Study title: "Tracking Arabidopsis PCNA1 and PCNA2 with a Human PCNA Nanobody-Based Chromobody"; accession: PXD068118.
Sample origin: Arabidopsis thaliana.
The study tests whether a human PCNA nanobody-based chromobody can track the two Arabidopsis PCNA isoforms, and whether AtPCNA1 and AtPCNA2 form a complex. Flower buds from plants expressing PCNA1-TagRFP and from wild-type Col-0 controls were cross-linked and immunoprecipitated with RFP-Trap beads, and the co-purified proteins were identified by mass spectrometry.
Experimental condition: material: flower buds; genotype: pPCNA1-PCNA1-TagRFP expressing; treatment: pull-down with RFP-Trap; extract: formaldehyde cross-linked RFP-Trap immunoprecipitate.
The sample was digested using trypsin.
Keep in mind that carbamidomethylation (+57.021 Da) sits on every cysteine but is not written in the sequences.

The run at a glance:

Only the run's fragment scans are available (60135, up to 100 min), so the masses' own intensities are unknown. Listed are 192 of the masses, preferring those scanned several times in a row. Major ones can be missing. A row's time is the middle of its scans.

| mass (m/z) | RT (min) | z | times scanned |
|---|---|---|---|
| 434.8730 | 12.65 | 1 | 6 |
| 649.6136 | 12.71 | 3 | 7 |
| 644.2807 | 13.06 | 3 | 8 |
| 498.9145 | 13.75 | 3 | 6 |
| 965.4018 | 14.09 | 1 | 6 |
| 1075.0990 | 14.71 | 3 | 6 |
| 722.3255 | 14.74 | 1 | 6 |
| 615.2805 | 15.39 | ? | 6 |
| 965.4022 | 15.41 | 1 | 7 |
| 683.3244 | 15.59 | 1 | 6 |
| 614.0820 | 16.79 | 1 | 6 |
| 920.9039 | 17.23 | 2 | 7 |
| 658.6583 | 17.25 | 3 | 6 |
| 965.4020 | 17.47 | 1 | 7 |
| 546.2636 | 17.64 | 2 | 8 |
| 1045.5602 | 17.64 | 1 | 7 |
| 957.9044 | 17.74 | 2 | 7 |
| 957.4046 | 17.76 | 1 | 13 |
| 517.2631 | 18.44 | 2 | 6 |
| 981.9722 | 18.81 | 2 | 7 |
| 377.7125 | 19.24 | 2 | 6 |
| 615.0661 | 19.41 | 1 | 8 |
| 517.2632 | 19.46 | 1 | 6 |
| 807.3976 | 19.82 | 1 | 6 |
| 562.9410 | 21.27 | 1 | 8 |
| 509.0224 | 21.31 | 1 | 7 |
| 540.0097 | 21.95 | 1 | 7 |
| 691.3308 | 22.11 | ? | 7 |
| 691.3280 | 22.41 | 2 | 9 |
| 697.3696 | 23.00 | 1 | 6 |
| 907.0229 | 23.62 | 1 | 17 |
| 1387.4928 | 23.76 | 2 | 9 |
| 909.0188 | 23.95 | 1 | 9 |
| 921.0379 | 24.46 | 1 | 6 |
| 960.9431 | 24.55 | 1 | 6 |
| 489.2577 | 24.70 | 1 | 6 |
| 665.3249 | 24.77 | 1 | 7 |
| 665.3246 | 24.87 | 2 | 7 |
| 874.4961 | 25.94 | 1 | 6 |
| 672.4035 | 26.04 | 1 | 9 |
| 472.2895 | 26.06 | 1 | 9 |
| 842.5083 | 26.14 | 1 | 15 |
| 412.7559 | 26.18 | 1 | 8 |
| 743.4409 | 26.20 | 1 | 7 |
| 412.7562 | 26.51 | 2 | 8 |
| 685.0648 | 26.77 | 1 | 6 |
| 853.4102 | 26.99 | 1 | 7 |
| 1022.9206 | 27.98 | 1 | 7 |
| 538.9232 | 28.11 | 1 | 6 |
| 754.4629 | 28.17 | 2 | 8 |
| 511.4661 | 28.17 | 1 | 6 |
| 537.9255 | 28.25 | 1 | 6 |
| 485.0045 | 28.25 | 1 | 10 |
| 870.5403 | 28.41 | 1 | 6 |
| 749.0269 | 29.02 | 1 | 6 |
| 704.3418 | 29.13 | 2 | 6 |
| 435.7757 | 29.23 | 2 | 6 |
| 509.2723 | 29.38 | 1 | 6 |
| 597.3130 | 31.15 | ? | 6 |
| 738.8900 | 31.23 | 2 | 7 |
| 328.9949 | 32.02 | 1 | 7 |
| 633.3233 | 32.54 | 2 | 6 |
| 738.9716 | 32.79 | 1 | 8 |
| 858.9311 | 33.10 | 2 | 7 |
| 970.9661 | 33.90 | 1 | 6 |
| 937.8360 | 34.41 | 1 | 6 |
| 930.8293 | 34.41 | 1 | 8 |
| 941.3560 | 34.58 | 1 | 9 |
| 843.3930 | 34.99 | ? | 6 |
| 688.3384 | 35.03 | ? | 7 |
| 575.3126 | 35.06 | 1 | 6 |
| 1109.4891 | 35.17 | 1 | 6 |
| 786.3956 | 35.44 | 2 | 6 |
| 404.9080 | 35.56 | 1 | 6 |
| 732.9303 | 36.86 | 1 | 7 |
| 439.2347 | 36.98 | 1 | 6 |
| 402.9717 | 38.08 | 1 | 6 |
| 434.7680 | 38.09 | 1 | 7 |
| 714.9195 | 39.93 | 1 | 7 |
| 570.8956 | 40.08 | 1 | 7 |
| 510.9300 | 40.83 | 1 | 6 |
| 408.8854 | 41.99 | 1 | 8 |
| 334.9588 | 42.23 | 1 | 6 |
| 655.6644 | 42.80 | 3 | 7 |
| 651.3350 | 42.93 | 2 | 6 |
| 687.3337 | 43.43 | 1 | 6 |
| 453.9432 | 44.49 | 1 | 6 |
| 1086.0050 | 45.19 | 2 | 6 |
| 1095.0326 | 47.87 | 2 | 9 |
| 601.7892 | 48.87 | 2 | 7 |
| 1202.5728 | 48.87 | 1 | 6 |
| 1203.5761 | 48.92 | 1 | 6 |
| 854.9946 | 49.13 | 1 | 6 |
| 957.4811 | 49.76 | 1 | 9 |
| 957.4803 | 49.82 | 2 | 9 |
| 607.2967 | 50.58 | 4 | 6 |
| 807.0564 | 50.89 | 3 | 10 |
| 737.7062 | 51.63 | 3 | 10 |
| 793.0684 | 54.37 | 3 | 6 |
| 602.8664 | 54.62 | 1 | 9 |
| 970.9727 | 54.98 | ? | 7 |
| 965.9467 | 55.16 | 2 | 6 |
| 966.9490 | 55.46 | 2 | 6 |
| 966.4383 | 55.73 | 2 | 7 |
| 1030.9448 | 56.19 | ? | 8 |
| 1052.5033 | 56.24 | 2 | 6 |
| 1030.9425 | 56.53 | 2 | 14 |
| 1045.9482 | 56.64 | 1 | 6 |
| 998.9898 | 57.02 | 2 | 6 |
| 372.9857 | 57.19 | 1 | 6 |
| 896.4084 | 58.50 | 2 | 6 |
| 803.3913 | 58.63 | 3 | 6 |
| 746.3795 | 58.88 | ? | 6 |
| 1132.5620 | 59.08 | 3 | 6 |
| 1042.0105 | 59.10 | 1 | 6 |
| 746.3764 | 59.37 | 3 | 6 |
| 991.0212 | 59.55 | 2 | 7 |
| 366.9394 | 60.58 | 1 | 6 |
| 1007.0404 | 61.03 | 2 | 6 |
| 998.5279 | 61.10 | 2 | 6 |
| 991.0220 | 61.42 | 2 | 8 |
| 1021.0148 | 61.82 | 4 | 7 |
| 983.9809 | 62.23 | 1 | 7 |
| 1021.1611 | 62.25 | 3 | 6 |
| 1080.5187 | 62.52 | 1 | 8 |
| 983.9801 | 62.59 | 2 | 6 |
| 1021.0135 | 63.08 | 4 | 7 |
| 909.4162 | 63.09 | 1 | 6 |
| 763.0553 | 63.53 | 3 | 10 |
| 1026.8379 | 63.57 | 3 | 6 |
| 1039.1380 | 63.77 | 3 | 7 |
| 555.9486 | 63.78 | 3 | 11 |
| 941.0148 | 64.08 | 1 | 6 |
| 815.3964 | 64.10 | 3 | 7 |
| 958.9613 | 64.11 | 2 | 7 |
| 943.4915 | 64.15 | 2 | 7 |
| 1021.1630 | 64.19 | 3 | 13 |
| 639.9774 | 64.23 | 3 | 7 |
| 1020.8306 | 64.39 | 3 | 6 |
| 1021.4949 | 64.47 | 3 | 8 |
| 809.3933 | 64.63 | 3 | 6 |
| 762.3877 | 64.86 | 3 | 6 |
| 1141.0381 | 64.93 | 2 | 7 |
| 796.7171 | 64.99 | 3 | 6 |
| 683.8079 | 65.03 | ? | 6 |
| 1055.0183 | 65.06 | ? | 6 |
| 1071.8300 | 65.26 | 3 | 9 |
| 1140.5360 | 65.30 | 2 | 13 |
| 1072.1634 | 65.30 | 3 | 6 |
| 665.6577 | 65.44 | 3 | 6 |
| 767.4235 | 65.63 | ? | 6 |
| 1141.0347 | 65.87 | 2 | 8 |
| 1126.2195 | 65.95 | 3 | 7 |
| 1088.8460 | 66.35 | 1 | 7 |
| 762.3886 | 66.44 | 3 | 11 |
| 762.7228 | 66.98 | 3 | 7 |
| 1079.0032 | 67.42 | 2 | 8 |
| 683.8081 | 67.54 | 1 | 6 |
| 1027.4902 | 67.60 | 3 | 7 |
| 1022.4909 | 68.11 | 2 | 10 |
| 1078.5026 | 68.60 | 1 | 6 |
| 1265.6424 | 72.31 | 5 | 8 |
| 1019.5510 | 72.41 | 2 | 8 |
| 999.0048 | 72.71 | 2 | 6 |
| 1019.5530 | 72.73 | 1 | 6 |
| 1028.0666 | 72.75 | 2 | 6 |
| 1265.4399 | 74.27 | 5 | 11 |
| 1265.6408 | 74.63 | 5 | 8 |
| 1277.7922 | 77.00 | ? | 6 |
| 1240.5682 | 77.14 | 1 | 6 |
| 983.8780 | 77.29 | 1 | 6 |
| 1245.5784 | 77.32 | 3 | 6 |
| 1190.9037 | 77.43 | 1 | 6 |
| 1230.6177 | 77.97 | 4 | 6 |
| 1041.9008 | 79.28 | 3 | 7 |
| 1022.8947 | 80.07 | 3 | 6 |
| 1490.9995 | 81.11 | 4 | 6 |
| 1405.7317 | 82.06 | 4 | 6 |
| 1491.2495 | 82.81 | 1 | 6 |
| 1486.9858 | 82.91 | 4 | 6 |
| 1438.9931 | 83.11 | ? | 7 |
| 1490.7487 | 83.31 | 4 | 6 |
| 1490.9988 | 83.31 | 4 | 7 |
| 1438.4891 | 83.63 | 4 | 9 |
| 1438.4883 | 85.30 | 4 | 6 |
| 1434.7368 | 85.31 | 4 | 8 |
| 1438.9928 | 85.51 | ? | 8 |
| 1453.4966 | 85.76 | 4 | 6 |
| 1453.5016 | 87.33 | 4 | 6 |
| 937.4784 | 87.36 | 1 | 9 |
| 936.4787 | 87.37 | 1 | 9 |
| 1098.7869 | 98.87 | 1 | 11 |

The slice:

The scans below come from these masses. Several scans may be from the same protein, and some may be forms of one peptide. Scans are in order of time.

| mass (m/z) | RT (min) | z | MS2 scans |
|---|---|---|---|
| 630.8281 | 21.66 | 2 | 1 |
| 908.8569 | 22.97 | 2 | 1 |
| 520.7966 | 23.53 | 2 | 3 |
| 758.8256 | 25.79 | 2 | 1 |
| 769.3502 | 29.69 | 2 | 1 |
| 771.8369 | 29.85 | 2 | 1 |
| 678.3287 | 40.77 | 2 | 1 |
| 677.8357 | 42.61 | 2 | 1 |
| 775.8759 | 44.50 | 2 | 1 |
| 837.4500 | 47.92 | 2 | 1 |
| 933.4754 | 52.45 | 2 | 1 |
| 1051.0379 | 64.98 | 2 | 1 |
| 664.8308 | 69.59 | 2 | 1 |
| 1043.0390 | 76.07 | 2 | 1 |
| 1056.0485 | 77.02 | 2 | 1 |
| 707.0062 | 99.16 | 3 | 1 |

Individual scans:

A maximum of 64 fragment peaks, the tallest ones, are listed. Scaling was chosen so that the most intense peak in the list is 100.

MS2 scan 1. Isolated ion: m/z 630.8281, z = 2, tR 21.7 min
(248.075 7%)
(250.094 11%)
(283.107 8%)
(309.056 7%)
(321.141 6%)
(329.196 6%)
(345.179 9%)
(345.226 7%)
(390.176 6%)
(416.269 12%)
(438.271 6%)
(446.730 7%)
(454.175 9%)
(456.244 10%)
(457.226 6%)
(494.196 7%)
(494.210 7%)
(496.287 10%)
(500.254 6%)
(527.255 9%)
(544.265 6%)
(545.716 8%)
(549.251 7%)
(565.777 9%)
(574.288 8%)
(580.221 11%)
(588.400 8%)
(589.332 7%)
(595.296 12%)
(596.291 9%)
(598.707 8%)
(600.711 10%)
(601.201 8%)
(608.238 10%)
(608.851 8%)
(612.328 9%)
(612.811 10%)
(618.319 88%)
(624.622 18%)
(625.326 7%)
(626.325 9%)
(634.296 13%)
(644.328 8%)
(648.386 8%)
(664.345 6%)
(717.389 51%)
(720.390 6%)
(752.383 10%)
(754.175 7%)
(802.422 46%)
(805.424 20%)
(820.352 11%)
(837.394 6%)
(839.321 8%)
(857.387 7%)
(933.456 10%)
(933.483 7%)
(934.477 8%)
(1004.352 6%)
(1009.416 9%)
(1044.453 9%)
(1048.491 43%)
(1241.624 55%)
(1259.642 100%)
Likeliest peptide: LVDESVN(+0.98)SQLR, probability 0.60; else LVDESVNSQ(+0.98)LR, probability 0.35
Source protein: Eukaryotic translation initiation factor 3 subunit L (Q8H152)
Peak identities (best match):
- y3, 416.269
- b4, 457.226
- b5, 544.265
- y10-17^2+, 565.777
- y10^2+, 574.288
- y5, 618.319
- b6-18, 625.326
- y6, 717.389
- y8, 933.456
- y9, 1048.491

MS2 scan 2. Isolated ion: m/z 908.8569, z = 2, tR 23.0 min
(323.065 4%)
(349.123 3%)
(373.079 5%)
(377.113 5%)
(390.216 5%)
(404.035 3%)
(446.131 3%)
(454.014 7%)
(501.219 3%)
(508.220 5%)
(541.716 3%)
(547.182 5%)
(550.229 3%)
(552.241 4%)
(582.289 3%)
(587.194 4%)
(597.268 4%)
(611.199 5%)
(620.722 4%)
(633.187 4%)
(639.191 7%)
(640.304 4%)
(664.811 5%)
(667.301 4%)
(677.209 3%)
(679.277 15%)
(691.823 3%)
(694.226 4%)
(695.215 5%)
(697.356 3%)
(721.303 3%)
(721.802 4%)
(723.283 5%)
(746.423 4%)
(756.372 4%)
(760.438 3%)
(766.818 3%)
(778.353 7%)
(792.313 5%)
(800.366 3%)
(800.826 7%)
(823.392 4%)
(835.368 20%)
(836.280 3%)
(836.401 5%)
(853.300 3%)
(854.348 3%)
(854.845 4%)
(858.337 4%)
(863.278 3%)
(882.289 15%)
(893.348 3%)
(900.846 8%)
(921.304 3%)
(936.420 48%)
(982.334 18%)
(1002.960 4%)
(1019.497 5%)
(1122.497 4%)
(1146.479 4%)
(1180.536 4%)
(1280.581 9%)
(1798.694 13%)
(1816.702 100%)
Likeliest peptide: TDCCTGWTGVECTNR, probability 0.99
Source protein: Leucine-rich repeat protein FLOR 1 (FLR1, Q9LH52)
Peak identities:
- a3, 349.123
- b3, 377.113
- y3, 390.216
- b6-18, 677.209
- y5, 679.277
- b6, 695.215
- y6, 778.353
- y13-17^2+, 792.313
- y13^2+, 800.826
- y7, 835.368
- y14^2+, 858.337
- b7-18, 863.278
- y8, 936.420
- b8, 982.334
- y9, 1122.497
- y11, 1280.581
- prec, 1816.702

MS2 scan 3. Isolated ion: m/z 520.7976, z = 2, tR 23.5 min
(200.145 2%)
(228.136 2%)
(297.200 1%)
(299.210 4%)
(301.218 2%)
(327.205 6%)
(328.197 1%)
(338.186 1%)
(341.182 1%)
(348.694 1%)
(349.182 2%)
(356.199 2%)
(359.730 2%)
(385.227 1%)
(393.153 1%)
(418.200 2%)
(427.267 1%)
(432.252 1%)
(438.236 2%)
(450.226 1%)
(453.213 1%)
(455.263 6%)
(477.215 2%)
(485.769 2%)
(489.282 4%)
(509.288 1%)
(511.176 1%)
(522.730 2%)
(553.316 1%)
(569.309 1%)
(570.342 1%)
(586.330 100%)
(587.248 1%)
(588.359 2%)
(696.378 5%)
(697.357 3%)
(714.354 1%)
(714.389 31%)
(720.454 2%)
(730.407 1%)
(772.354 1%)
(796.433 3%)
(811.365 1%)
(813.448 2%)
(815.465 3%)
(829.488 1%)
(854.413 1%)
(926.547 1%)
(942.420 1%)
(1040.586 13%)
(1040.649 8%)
Likeliest peptide: GGLVQPGGSLR, probability 0.99
Peak identities:
- b3, 228.136
- a4, 299.210
- b4, 327.205
- y7-18^2+, 348.694
- y7-17^2+, 349.182
- a5, 427.267
- y4, 432.252
- b5-17, 438.236
- b5, 455.263
- y5, 489.282
- y6-17, 569.309
- y6, 586.330
- y7-18, 696.378
- y7-17, 697.357
- y7, 714.389
- y8-17, 796.433
- y8, 813.448
- y9, 926.547
- prec, 1040.586

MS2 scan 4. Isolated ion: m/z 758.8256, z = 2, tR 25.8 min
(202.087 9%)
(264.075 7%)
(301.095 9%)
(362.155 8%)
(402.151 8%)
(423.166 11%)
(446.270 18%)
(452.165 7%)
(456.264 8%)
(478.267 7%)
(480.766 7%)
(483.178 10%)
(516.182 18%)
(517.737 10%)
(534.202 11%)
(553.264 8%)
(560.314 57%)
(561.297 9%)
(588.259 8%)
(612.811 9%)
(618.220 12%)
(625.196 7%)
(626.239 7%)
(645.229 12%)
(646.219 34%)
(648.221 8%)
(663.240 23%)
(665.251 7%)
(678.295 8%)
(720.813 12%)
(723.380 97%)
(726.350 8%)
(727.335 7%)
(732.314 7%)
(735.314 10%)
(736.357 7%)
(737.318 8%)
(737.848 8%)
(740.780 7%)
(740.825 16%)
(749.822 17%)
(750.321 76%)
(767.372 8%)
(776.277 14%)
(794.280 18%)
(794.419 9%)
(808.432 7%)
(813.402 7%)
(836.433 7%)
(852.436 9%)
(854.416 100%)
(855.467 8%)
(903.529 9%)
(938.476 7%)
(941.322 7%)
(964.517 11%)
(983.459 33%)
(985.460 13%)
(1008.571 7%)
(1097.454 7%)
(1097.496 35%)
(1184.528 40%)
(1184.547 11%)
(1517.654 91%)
Likeliest peptide: SGGMSNEMYNTVAR, probability 0.99
Source protein: ATP-citrate synthase beta chain protein 2 (ACLB-2, Q9FGX1)
Peak identities:
- y4, 446.270
- b6-18, 516.182
- b6, 534.202
- y5, 560.314
- b7-18, 645.229
- b7-17, 646.219
- b7, 663.240
- y12-17^2+, 678.295
- y6, 723.380
- prec-18^2+, 749.822
- prec-17^2+, 750.321
- b8-18, 776.277
- b8, 794.280
- y7, 854.416
- y8, 983.459
- y9, 1097.496
- y10, 1184.528

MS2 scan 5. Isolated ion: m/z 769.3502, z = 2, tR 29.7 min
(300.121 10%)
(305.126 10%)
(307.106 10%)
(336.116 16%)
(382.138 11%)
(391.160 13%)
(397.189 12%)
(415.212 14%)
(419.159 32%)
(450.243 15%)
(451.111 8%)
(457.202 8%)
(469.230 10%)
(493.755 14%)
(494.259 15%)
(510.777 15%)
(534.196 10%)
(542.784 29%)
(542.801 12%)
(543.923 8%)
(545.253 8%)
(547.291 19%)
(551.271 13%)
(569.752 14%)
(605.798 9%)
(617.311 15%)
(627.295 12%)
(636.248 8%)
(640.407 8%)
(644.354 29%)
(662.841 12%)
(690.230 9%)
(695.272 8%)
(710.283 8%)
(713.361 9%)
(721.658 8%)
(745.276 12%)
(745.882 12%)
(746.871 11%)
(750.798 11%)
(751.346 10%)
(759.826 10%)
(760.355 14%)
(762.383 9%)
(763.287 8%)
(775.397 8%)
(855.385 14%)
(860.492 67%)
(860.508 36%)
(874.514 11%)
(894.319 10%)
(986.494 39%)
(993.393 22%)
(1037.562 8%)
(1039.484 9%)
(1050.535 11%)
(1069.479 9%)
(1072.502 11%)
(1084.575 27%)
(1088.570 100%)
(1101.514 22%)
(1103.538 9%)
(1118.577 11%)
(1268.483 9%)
Likeliest peptide: ESGYDPNMVPDSVK, probability 0.90
Source protein: Eukaryotic translation initiation factor 3 subunit L (Q8H152)
Peak identities:
- int GYD, 336.116
- b4-18, 419.159
- y9^2+, 493.755
- y9^2+ isotope, 494.259
- y10^2+, 551.271
- y6, 644.354
- b7-18, 745.276
- prec-18^2+, 760.355
- b7, 763.287
- y7, 775.397
- b8, 894.319
- y9, 986.494
- b9, 993.393
- y10, 1101.514

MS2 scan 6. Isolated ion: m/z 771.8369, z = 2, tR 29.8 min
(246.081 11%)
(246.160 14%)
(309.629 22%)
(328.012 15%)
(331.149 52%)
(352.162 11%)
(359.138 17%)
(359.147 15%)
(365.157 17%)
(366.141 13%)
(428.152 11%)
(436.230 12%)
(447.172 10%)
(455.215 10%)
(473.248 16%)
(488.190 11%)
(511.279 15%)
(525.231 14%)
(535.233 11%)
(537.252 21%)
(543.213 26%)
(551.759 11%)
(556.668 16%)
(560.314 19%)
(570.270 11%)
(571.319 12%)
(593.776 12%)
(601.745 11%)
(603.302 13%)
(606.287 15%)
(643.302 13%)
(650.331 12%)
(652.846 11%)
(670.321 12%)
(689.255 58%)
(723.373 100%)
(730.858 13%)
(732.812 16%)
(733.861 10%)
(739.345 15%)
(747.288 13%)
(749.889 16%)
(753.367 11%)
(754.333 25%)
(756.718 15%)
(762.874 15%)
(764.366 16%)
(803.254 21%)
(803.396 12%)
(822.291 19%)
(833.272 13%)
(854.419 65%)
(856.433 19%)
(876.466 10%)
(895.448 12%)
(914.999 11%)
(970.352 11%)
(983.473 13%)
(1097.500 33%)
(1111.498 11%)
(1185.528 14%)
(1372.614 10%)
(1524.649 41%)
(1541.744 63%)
Against scan 4, this peptide measures about 26.02 Da heavier. The peaks in common include scan 4's y5, y6, y7, y8 and y9. Moved by the same mass: scan 4's b7 to 689.255.
Likeliest peptide: (+26.02)-SGGMSNEMYNTVAR, probability 0.85
Source protein: ATP-citrate synthase beta chain protein 2 (ACLB-2, Q9FGX1)
Peak identities:
- y2, 246.160
- b4, 359.138
- b5-18, 428.152
- y5, 560.314
- b7, 689.255
- y6, 723.373
- b8-17, 803.254
- y7, 854.419
- y8, 983.473
- y9, 1097.500
- y12, 1372.614

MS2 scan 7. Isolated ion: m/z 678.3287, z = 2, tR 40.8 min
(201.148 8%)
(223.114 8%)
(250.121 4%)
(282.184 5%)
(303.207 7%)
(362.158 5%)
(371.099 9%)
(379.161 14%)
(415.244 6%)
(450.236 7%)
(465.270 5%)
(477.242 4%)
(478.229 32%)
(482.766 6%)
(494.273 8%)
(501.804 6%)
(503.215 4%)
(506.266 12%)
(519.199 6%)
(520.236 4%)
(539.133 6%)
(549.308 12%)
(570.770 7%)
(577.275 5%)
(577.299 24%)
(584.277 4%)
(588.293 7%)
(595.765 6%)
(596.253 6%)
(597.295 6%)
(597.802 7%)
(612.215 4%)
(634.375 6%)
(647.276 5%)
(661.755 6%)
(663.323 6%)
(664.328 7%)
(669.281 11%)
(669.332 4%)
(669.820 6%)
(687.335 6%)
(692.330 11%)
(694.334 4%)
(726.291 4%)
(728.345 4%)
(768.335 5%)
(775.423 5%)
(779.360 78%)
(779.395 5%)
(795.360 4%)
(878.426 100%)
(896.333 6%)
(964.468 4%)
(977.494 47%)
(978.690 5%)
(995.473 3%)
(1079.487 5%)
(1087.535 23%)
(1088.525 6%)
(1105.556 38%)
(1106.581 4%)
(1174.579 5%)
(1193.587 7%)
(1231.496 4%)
Likeliest peptide: YSQVVSN(+0.98)ALDMK, probability 0.98
Source protein: Small ribosomal subunit protein uS13z/uS13y/uS13x (RPS18A, P34788)
Peak identities:
- b3, 379.161
- a4, 450.236
- b4, 478.229
- y4, 506.266
- b5, 577.299
- y11-17^2+, 588.293
- b6, 664.328
- prec-18^2+, 669.332
- prec-17^2+, 669.820
- y6, 692.330
- b7, 779.360
- y8, 878.426
- y9, 977.494
- y10-18, 1087.535
- y10-17, 1088.525
- y10, 1105.556
- y11-18, 1174.579

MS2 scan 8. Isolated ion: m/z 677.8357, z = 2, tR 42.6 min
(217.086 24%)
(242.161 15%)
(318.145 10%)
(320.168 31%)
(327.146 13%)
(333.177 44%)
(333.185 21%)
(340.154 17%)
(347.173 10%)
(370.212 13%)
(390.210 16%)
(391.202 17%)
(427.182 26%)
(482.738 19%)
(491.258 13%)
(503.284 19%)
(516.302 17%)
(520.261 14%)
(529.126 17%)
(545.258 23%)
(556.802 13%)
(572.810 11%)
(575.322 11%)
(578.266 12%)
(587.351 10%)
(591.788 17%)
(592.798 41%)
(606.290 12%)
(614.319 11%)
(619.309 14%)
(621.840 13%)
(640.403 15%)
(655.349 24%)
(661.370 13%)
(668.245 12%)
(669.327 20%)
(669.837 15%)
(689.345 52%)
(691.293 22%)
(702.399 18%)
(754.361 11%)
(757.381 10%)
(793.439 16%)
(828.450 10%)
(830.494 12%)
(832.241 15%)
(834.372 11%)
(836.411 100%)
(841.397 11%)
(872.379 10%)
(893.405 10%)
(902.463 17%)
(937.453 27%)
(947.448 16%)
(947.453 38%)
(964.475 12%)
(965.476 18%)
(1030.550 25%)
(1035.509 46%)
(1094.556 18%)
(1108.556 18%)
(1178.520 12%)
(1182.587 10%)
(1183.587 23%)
Likeliest peptide: TAFAQFGEVADAK, probability 0.99
Source protein: Organelle RRM domain-containing protein 2, mitochondrial (ORRM2, Q9FIU6)
Peak identities:
- y3, 333.177
- int FAQ, 347.173
- b4, 391.202
- y9^2+, 482.738
- y5, 503.284
- y11^2+, 591.788
- y6-18, 614.319
- prec-17^2+, 669.327
- y7, 689.345
- b8-18, 834.372
- y8, 836.411
- y9-17, 947.448
- y9, 964.475
- y10, 1035.509
- y11, 1182.587

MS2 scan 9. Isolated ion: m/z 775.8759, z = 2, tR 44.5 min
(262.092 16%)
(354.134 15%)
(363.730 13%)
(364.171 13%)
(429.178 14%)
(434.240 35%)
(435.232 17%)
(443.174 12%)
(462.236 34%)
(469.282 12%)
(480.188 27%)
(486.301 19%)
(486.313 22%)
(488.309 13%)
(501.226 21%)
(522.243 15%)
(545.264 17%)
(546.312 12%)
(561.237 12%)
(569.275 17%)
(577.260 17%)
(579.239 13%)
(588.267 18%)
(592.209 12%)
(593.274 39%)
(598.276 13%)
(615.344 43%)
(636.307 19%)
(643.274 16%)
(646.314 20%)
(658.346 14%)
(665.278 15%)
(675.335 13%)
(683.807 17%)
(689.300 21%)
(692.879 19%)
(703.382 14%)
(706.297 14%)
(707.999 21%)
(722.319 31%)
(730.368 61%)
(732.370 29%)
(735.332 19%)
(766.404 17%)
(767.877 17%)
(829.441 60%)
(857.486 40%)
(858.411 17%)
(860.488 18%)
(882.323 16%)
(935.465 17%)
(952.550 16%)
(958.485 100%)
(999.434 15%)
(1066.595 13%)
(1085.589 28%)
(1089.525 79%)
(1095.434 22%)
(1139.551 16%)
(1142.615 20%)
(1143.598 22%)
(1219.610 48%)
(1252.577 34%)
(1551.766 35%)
Likeliest peptide: LANYMEVDEPTLR, probability 0.99
Source protein: Eukaryotic translation initiation factor 3 subunit L (Q8H152)
Peak identities:
- a4, 434.240
- int DEPT, 443.174
- b4, 462.236
- y4-17, 469.282
- int ANYM, 480.188
- y4, 486.301
- y9^2+, 545.264
- b5, 593.274
- y5, 615.344
- y11^2+, 683.807
- b6, 722.319
- y6, 730.368
- y7, 829.441
- y8, 958.485
- y9, 1089.525
- y10, 1252.577

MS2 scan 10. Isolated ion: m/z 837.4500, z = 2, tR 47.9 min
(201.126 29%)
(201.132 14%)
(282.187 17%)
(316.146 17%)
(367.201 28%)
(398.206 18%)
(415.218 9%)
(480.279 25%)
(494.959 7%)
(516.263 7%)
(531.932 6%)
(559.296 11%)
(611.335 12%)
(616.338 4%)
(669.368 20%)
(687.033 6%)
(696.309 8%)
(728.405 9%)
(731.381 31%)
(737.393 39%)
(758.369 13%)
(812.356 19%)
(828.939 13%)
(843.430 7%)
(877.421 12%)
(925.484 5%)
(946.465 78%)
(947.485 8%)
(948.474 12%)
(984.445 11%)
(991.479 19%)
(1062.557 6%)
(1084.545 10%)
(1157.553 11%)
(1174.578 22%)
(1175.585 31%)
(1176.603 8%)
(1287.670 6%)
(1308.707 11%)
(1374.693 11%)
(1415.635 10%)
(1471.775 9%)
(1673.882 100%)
Likeliest peptide: SIVSLDLSQNHIYGK, probability 0.99
Source protein: Leucine-rich repeat protein FLOR 1 (FLR1, Q9LH52)
Peak identities:
- b2, 201.126
- int SLD, 316.146
- y3, 367.201
- int VSLD, 415.218
- y4, 480.279
- b7, 728.405
- y6, 731.381
- y13^2+, 737.393
- prec-17^2+, 828.939
- b9-18, 925.484
- y8, 946.465
- y10-17, 1157.553
- y10, 1174.578
- y10 isotope, 1175.585
- b11-18, 1176.603
- y11, 1287.670
- y12, 1374.693
- prec, 1673.882

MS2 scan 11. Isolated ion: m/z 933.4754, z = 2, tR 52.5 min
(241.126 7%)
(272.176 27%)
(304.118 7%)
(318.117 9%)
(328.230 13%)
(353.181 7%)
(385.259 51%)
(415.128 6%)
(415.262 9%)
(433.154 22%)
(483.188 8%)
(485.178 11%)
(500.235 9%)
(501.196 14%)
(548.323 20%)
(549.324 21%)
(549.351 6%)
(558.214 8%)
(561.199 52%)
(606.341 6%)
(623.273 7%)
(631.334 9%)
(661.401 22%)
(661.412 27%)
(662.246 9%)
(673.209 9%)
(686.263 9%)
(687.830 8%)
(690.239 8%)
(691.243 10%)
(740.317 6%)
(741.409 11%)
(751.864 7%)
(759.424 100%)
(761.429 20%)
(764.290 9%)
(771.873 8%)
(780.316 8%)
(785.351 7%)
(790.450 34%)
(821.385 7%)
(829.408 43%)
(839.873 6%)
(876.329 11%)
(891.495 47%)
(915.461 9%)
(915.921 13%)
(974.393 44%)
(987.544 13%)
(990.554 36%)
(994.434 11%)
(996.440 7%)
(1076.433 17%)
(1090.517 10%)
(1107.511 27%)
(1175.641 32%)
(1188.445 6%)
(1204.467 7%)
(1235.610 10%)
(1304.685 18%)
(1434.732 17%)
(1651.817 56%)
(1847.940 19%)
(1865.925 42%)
Likeliest peptide: TILSSETM(+15.99)DIPDSVTIK, probability 0.90
Source protein: Large ribosomal subunit protein uL6z/uL6y (RPL9B, P49209)
Peak identities:
- b4, 415.262
- int PDSVT, 500.235
- b6, 631.334
- y7-18, 741.409
- y7, 759.424
- y9, 987.544
- b9, 994.434
- b10, 1107.511
- y11, 1235.610
- y15, 1651.817

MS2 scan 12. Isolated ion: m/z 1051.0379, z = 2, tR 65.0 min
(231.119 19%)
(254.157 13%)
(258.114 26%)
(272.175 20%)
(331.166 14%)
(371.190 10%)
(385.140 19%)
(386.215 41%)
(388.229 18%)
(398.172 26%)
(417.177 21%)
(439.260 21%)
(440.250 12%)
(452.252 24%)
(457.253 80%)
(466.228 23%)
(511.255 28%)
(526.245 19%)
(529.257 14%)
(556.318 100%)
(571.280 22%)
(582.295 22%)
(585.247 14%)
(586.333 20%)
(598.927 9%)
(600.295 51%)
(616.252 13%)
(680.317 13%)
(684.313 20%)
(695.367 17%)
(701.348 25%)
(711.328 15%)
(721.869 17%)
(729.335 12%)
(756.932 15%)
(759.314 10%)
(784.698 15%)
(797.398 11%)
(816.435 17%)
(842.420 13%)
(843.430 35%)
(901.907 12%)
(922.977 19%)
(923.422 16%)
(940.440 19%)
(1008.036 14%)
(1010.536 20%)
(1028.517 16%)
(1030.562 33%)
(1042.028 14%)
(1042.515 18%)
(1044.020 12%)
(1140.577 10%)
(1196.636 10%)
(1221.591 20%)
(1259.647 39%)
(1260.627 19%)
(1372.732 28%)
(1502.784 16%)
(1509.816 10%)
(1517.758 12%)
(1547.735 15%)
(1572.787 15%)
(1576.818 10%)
Likeliest peptide: AGELSAAEIDNLM(+15.99)TIVANPR, probability 0.98
Source protein: Small ribosomal subunit protein uS13z/uS13y/uS13x (RPS18A, P34788)
Peak identities:
- y2, 272.175
- b4, 371.190
- y3, 386.215
- y4, 457.253
- b6-18, 511.255
- b6, 529.257
- y5, 556.318
- b7-18, 582.295
- b7, 600.295
- b8-18, 711.328
- b8, 729.335
- b9, 842.420
- y9, 1030.562
- prec-18^2+, 1042.028
- prec-17^2+, 1042.515
- y11, 1259.647
- y12, 1372.732
- y14, 1572.787

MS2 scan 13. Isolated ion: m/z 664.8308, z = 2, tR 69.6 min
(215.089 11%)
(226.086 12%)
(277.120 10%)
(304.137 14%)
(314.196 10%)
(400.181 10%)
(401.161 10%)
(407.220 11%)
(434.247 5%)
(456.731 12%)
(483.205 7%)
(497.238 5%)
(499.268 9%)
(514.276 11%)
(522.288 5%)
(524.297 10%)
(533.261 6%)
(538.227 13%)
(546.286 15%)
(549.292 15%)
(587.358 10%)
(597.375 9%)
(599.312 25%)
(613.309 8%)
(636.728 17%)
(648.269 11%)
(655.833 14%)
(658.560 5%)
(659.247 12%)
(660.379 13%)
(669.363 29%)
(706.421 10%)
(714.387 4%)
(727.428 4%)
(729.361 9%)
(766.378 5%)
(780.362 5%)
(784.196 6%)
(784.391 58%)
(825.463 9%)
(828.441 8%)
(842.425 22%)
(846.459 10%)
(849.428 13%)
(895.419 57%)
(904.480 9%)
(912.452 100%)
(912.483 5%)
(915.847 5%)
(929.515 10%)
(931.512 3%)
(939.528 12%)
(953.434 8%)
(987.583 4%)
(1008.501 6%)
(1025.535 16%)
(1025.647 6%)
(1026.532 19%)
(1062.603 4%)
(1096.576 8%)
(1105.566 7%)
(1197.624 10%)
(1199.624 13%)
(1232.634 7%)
Likeliest peptide: MTALQDFFEVK, probability 0.99
Source protein: Carbamoyl phosphate synthase arginine-specific large chain, chloroplastic (CARB, Q42601)
Peak identities:
- b2-18, 215.089
- int FE, 277.120
- b3, 304.137
- y7^2+, 456.731
- y4, 522.288
- y10^2+, 599.312
- prec-18^2+, 655.833
- y5, 669.363
- y6-18, 766.378
- y6, 784.391
- y7-17, 895.419
- y7, 912.452
- y8-17, 1008.501
- y8, 1025.535
- y8 isotope, 1026.532
- y9, 1096.576
- y10, 1197.624

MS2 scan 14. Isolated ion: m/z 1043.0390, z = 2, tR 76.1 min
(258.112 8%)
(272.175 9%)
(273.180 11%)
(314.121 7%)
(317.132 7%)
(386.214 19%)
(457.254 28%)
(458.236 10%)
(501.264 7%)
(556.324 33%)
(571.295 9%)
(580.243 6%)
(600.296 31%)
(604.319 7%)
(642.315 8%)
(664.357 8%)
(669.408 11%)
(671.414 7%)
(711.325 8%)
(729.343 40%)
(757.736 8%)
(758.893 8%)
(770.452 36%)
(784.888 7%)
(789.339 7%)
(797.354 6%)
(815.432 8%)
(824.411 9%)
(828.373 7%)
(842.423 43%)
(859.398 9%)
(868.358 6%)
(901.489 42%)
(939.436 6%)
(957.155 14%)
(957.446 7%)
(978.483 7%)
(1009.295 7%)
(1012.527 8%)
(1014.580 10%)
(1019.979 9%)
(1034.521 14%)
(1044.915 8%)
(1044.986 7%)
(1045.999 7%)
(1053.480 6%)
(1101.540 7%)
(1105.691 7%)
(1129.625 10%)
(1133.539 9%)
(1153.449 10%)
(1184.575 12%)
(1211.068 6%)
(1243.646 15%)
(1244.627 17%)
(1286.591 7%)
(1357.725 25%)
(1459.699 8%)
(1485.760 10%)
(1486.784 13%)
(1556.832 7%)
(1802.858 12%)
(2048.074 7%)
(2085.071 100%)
Compared with scan 12, the neutral mass is about 16.00 Da lighter. Shared peaks include scan 12's b7, b8, b9, y2, y3, y4 and y5. Moved by the same mass: scan 12's y9 to 1014.580, y11 to 1243.646.
Likeliest peptide: AGELSAAEIDNLMTIVANPR, probability 0.99
Source protein: Small ribosomal subunit protein uS13z/uS13y/uS13x (RPS18A, P34788)
Peak identities:
- b3, 258.112
- y2, 272.175
- y3, 386.214
- y4, 457.254
- y5, 556.324
- b7, 600.296
- y6, 669.408
- b8-18, 711.325
- b8, 729.343
- y7, 770.452
- b9-18, 824.411
- b9, 842.423
- y8, 901.489
- b10-18, 939.436
- b10, 957.446
- y9, 1014.580
- prec-17^2+, 1034.521
- b11-18, 1053.480
- b12, 1184.575
- y11, 1243.646
- y13, 1485.760
- y14, 1556.832
- prec, 2085.071

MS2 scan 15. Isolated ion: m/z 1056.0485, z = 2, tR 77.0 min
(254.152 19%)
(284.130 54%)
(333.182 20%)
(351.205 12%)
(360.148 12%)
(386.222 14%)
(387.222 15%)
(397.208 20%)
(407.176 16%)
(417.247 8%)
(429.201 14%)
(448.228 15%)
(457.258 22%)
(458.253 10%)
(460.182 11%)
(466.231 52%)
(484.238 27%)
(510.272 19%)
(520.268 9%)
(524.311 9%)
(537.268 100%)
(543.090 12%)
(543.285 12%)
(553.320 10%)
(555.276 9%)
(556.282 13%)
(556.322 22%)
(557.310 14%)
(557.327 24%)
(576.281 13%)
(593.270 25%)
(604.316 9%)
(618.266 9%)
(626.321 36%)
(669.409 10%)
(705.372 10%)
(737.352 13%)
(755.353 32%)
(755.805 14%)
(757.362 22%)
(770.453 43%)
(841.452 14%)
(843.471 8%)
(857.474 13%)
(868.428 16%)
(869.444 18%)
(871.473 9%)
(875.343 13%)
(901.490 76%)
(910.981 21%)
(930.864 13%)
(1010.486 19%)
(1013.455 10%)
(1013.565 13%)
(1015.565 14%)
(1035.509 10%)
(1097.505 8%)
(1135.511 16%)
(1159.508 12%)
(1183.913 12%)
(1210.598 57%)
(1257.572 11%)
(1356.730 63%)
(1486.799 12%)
Against scan 14, this peptide measures about 26.02 Da heavier. Recurring here: that scan's y3, y4, y5, y6, y7 and y8. Moved by the same mass: that scan's b7 to 626.321, b8 to 755.353, b9 to 868.428, b12 to 1210.598.
Likeliest peptide: (+26.02)-AGELSAAEIDNLMTIVANPR, probability 0.90
Source protein: Small ribosomal subunit protein uS13z/uS13y/uS13x (RPS18A, P34788)
Peak identities:
- y3, 386.222
- b4, 397.208
- int AEID, 429.201
- y4, 457.258
- b5-18, 466.231
- b5, 484.238
- b6-18, 537.268
- b6, 555.276
- y5, 556.322
- b7, 626.321
- y6, 669.409
- b8-18, 737.352
- b8, 755.353
- y7, 770.453
- b9, 868.428
- y8, 901.490
- b11, 1097.505
- b12, 1210.598
- y12, 1356.730

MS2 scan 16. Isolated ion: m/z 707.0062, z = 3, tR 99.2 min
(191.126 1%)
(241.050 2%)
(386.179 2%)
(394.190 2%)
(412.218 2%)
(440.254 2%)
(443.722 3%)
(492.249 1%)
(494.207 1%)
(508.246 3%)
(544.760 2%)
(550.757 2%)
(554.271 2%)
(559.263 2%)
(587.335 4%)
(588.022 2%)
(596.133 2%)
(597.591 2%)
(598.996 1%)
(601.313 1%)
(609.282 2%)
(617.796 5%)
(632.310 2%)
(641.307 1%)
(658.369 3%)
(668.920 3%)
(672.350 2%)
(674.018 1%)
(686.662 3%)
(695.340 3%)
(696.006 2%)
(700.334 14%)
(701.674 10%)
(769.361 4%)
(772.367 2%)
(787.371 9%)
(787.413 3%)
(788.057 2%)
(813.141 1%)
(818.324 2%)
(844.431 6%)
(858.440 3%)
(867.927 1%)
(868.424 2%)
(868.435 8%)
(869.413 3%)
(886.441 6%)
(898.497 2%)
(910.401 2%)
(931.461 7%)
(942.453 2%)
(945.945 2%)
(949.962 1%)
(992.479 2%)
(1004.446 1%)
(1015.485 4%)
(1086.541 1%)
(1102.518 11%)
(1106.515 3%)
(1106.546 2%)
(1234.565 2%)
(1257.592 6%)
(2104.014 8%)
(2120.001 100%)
Likeliest peptide: EFYALYVQ(+0.98)EGLDLSSNNR, probability 0.50; else EFYALYVQEGLDLSSNNR isolated at M+1, probability 0.10
Source protein: rRNA methyltransferase 1, mitochondrial (At2g19870, Q8W497), if the peptide is right
Peak identities (best match):
- y3-17, 386.179
- y7-18^2+, 394.190
- y5-18, 559.263
- y6-18, 672.350
- b6-18, 769.361
- b6, 787.371
- a7, 858.440
- b7-18, 868.424
- b7, 886.441
- b8, 1015.485

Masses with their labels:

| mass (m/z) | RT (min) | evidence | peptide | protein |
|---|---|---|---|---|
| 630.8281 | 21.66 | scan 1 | LVDESVN(+0.98)SQLR (site uncertain) | Eukaryotic translation initiation factor 3 subunit L (Q8H152) |
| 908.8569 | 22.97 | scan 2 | TDCCTGWTGVECTNR | FLR1 |
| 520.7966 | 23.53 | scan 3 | GGLVQPGGSLR | - |
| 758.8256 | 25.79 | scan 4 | SGGMSNEMYNTVAR | ACLB-2 |
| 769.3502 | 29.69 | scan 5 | ESGYDPNMVPDSVK | Eukaryotic translation initiation factor 3 subunit L (Q8H152) |
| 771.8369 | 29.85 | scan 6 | (+26.02)-SGGMSNEMYNTVAR | ACLB-2 |
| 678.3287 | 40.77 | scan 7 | YSQVVSN(+0.98)ALDMK | RPS18A |
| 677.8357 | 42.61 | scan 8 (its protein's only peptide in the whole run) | TAFAQFGEVADAK | ORRM2 (rests on one peptide) |
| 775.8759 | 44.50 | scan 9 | LANYMEVDEPTLR | Eukaryotic translation initiation factor 3 subunit L (Q8H152) |
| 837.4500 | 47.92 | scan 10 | SIVSLDLSQNHIYGK | FLR1 |
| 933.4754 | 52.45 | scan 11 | TILSSETM(+15.99)DIPDSVTIK | RPL9B |
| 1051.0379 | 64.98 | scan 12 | AGELSAAEIDNLM(+15.99)TIVANPR | RPS18A |
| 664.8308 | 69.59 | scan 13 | MTALQDFFEVK | CARB |
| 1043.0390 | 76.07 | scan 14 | AGELSAAEIDNLMTIVANPR | RPS18A |
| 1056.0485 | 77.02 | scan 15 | (+26.02)-AGELSAAEIDNLMTIVANPR | RPS18A |
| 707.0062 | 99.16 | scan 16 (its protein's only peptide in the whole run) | EFYALYVQ(+0.98)EGLDLSSNNR (only a guess) | rRNA methyltransferase 1, mitochondrial (Q8W497), if the peptide is right (rests on one peptide) |

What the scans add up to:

- Scans 1, 5 and 9: 3 peptides of Eukaryotic translation initiation factor 3 subunit L (Q8H152). These scans cover residues 15-28, 335-345 and 433-445 of its 514 residues.
- Scans 2 and 10: 2 peptides of Leucine-rich repeat protein FLOR 1 (FLR1, Q9LH52). These scans cover residues 52-66 and 259-273 of its 325 residues.
- Scans 7, 12, 14 and 15: 2 peptides of Small ribosomal subunit protein uS13z/uS13y/uS13x (RPS18A, P34788). These scans cover residues 56-75 and 95-106 of its 152 residues.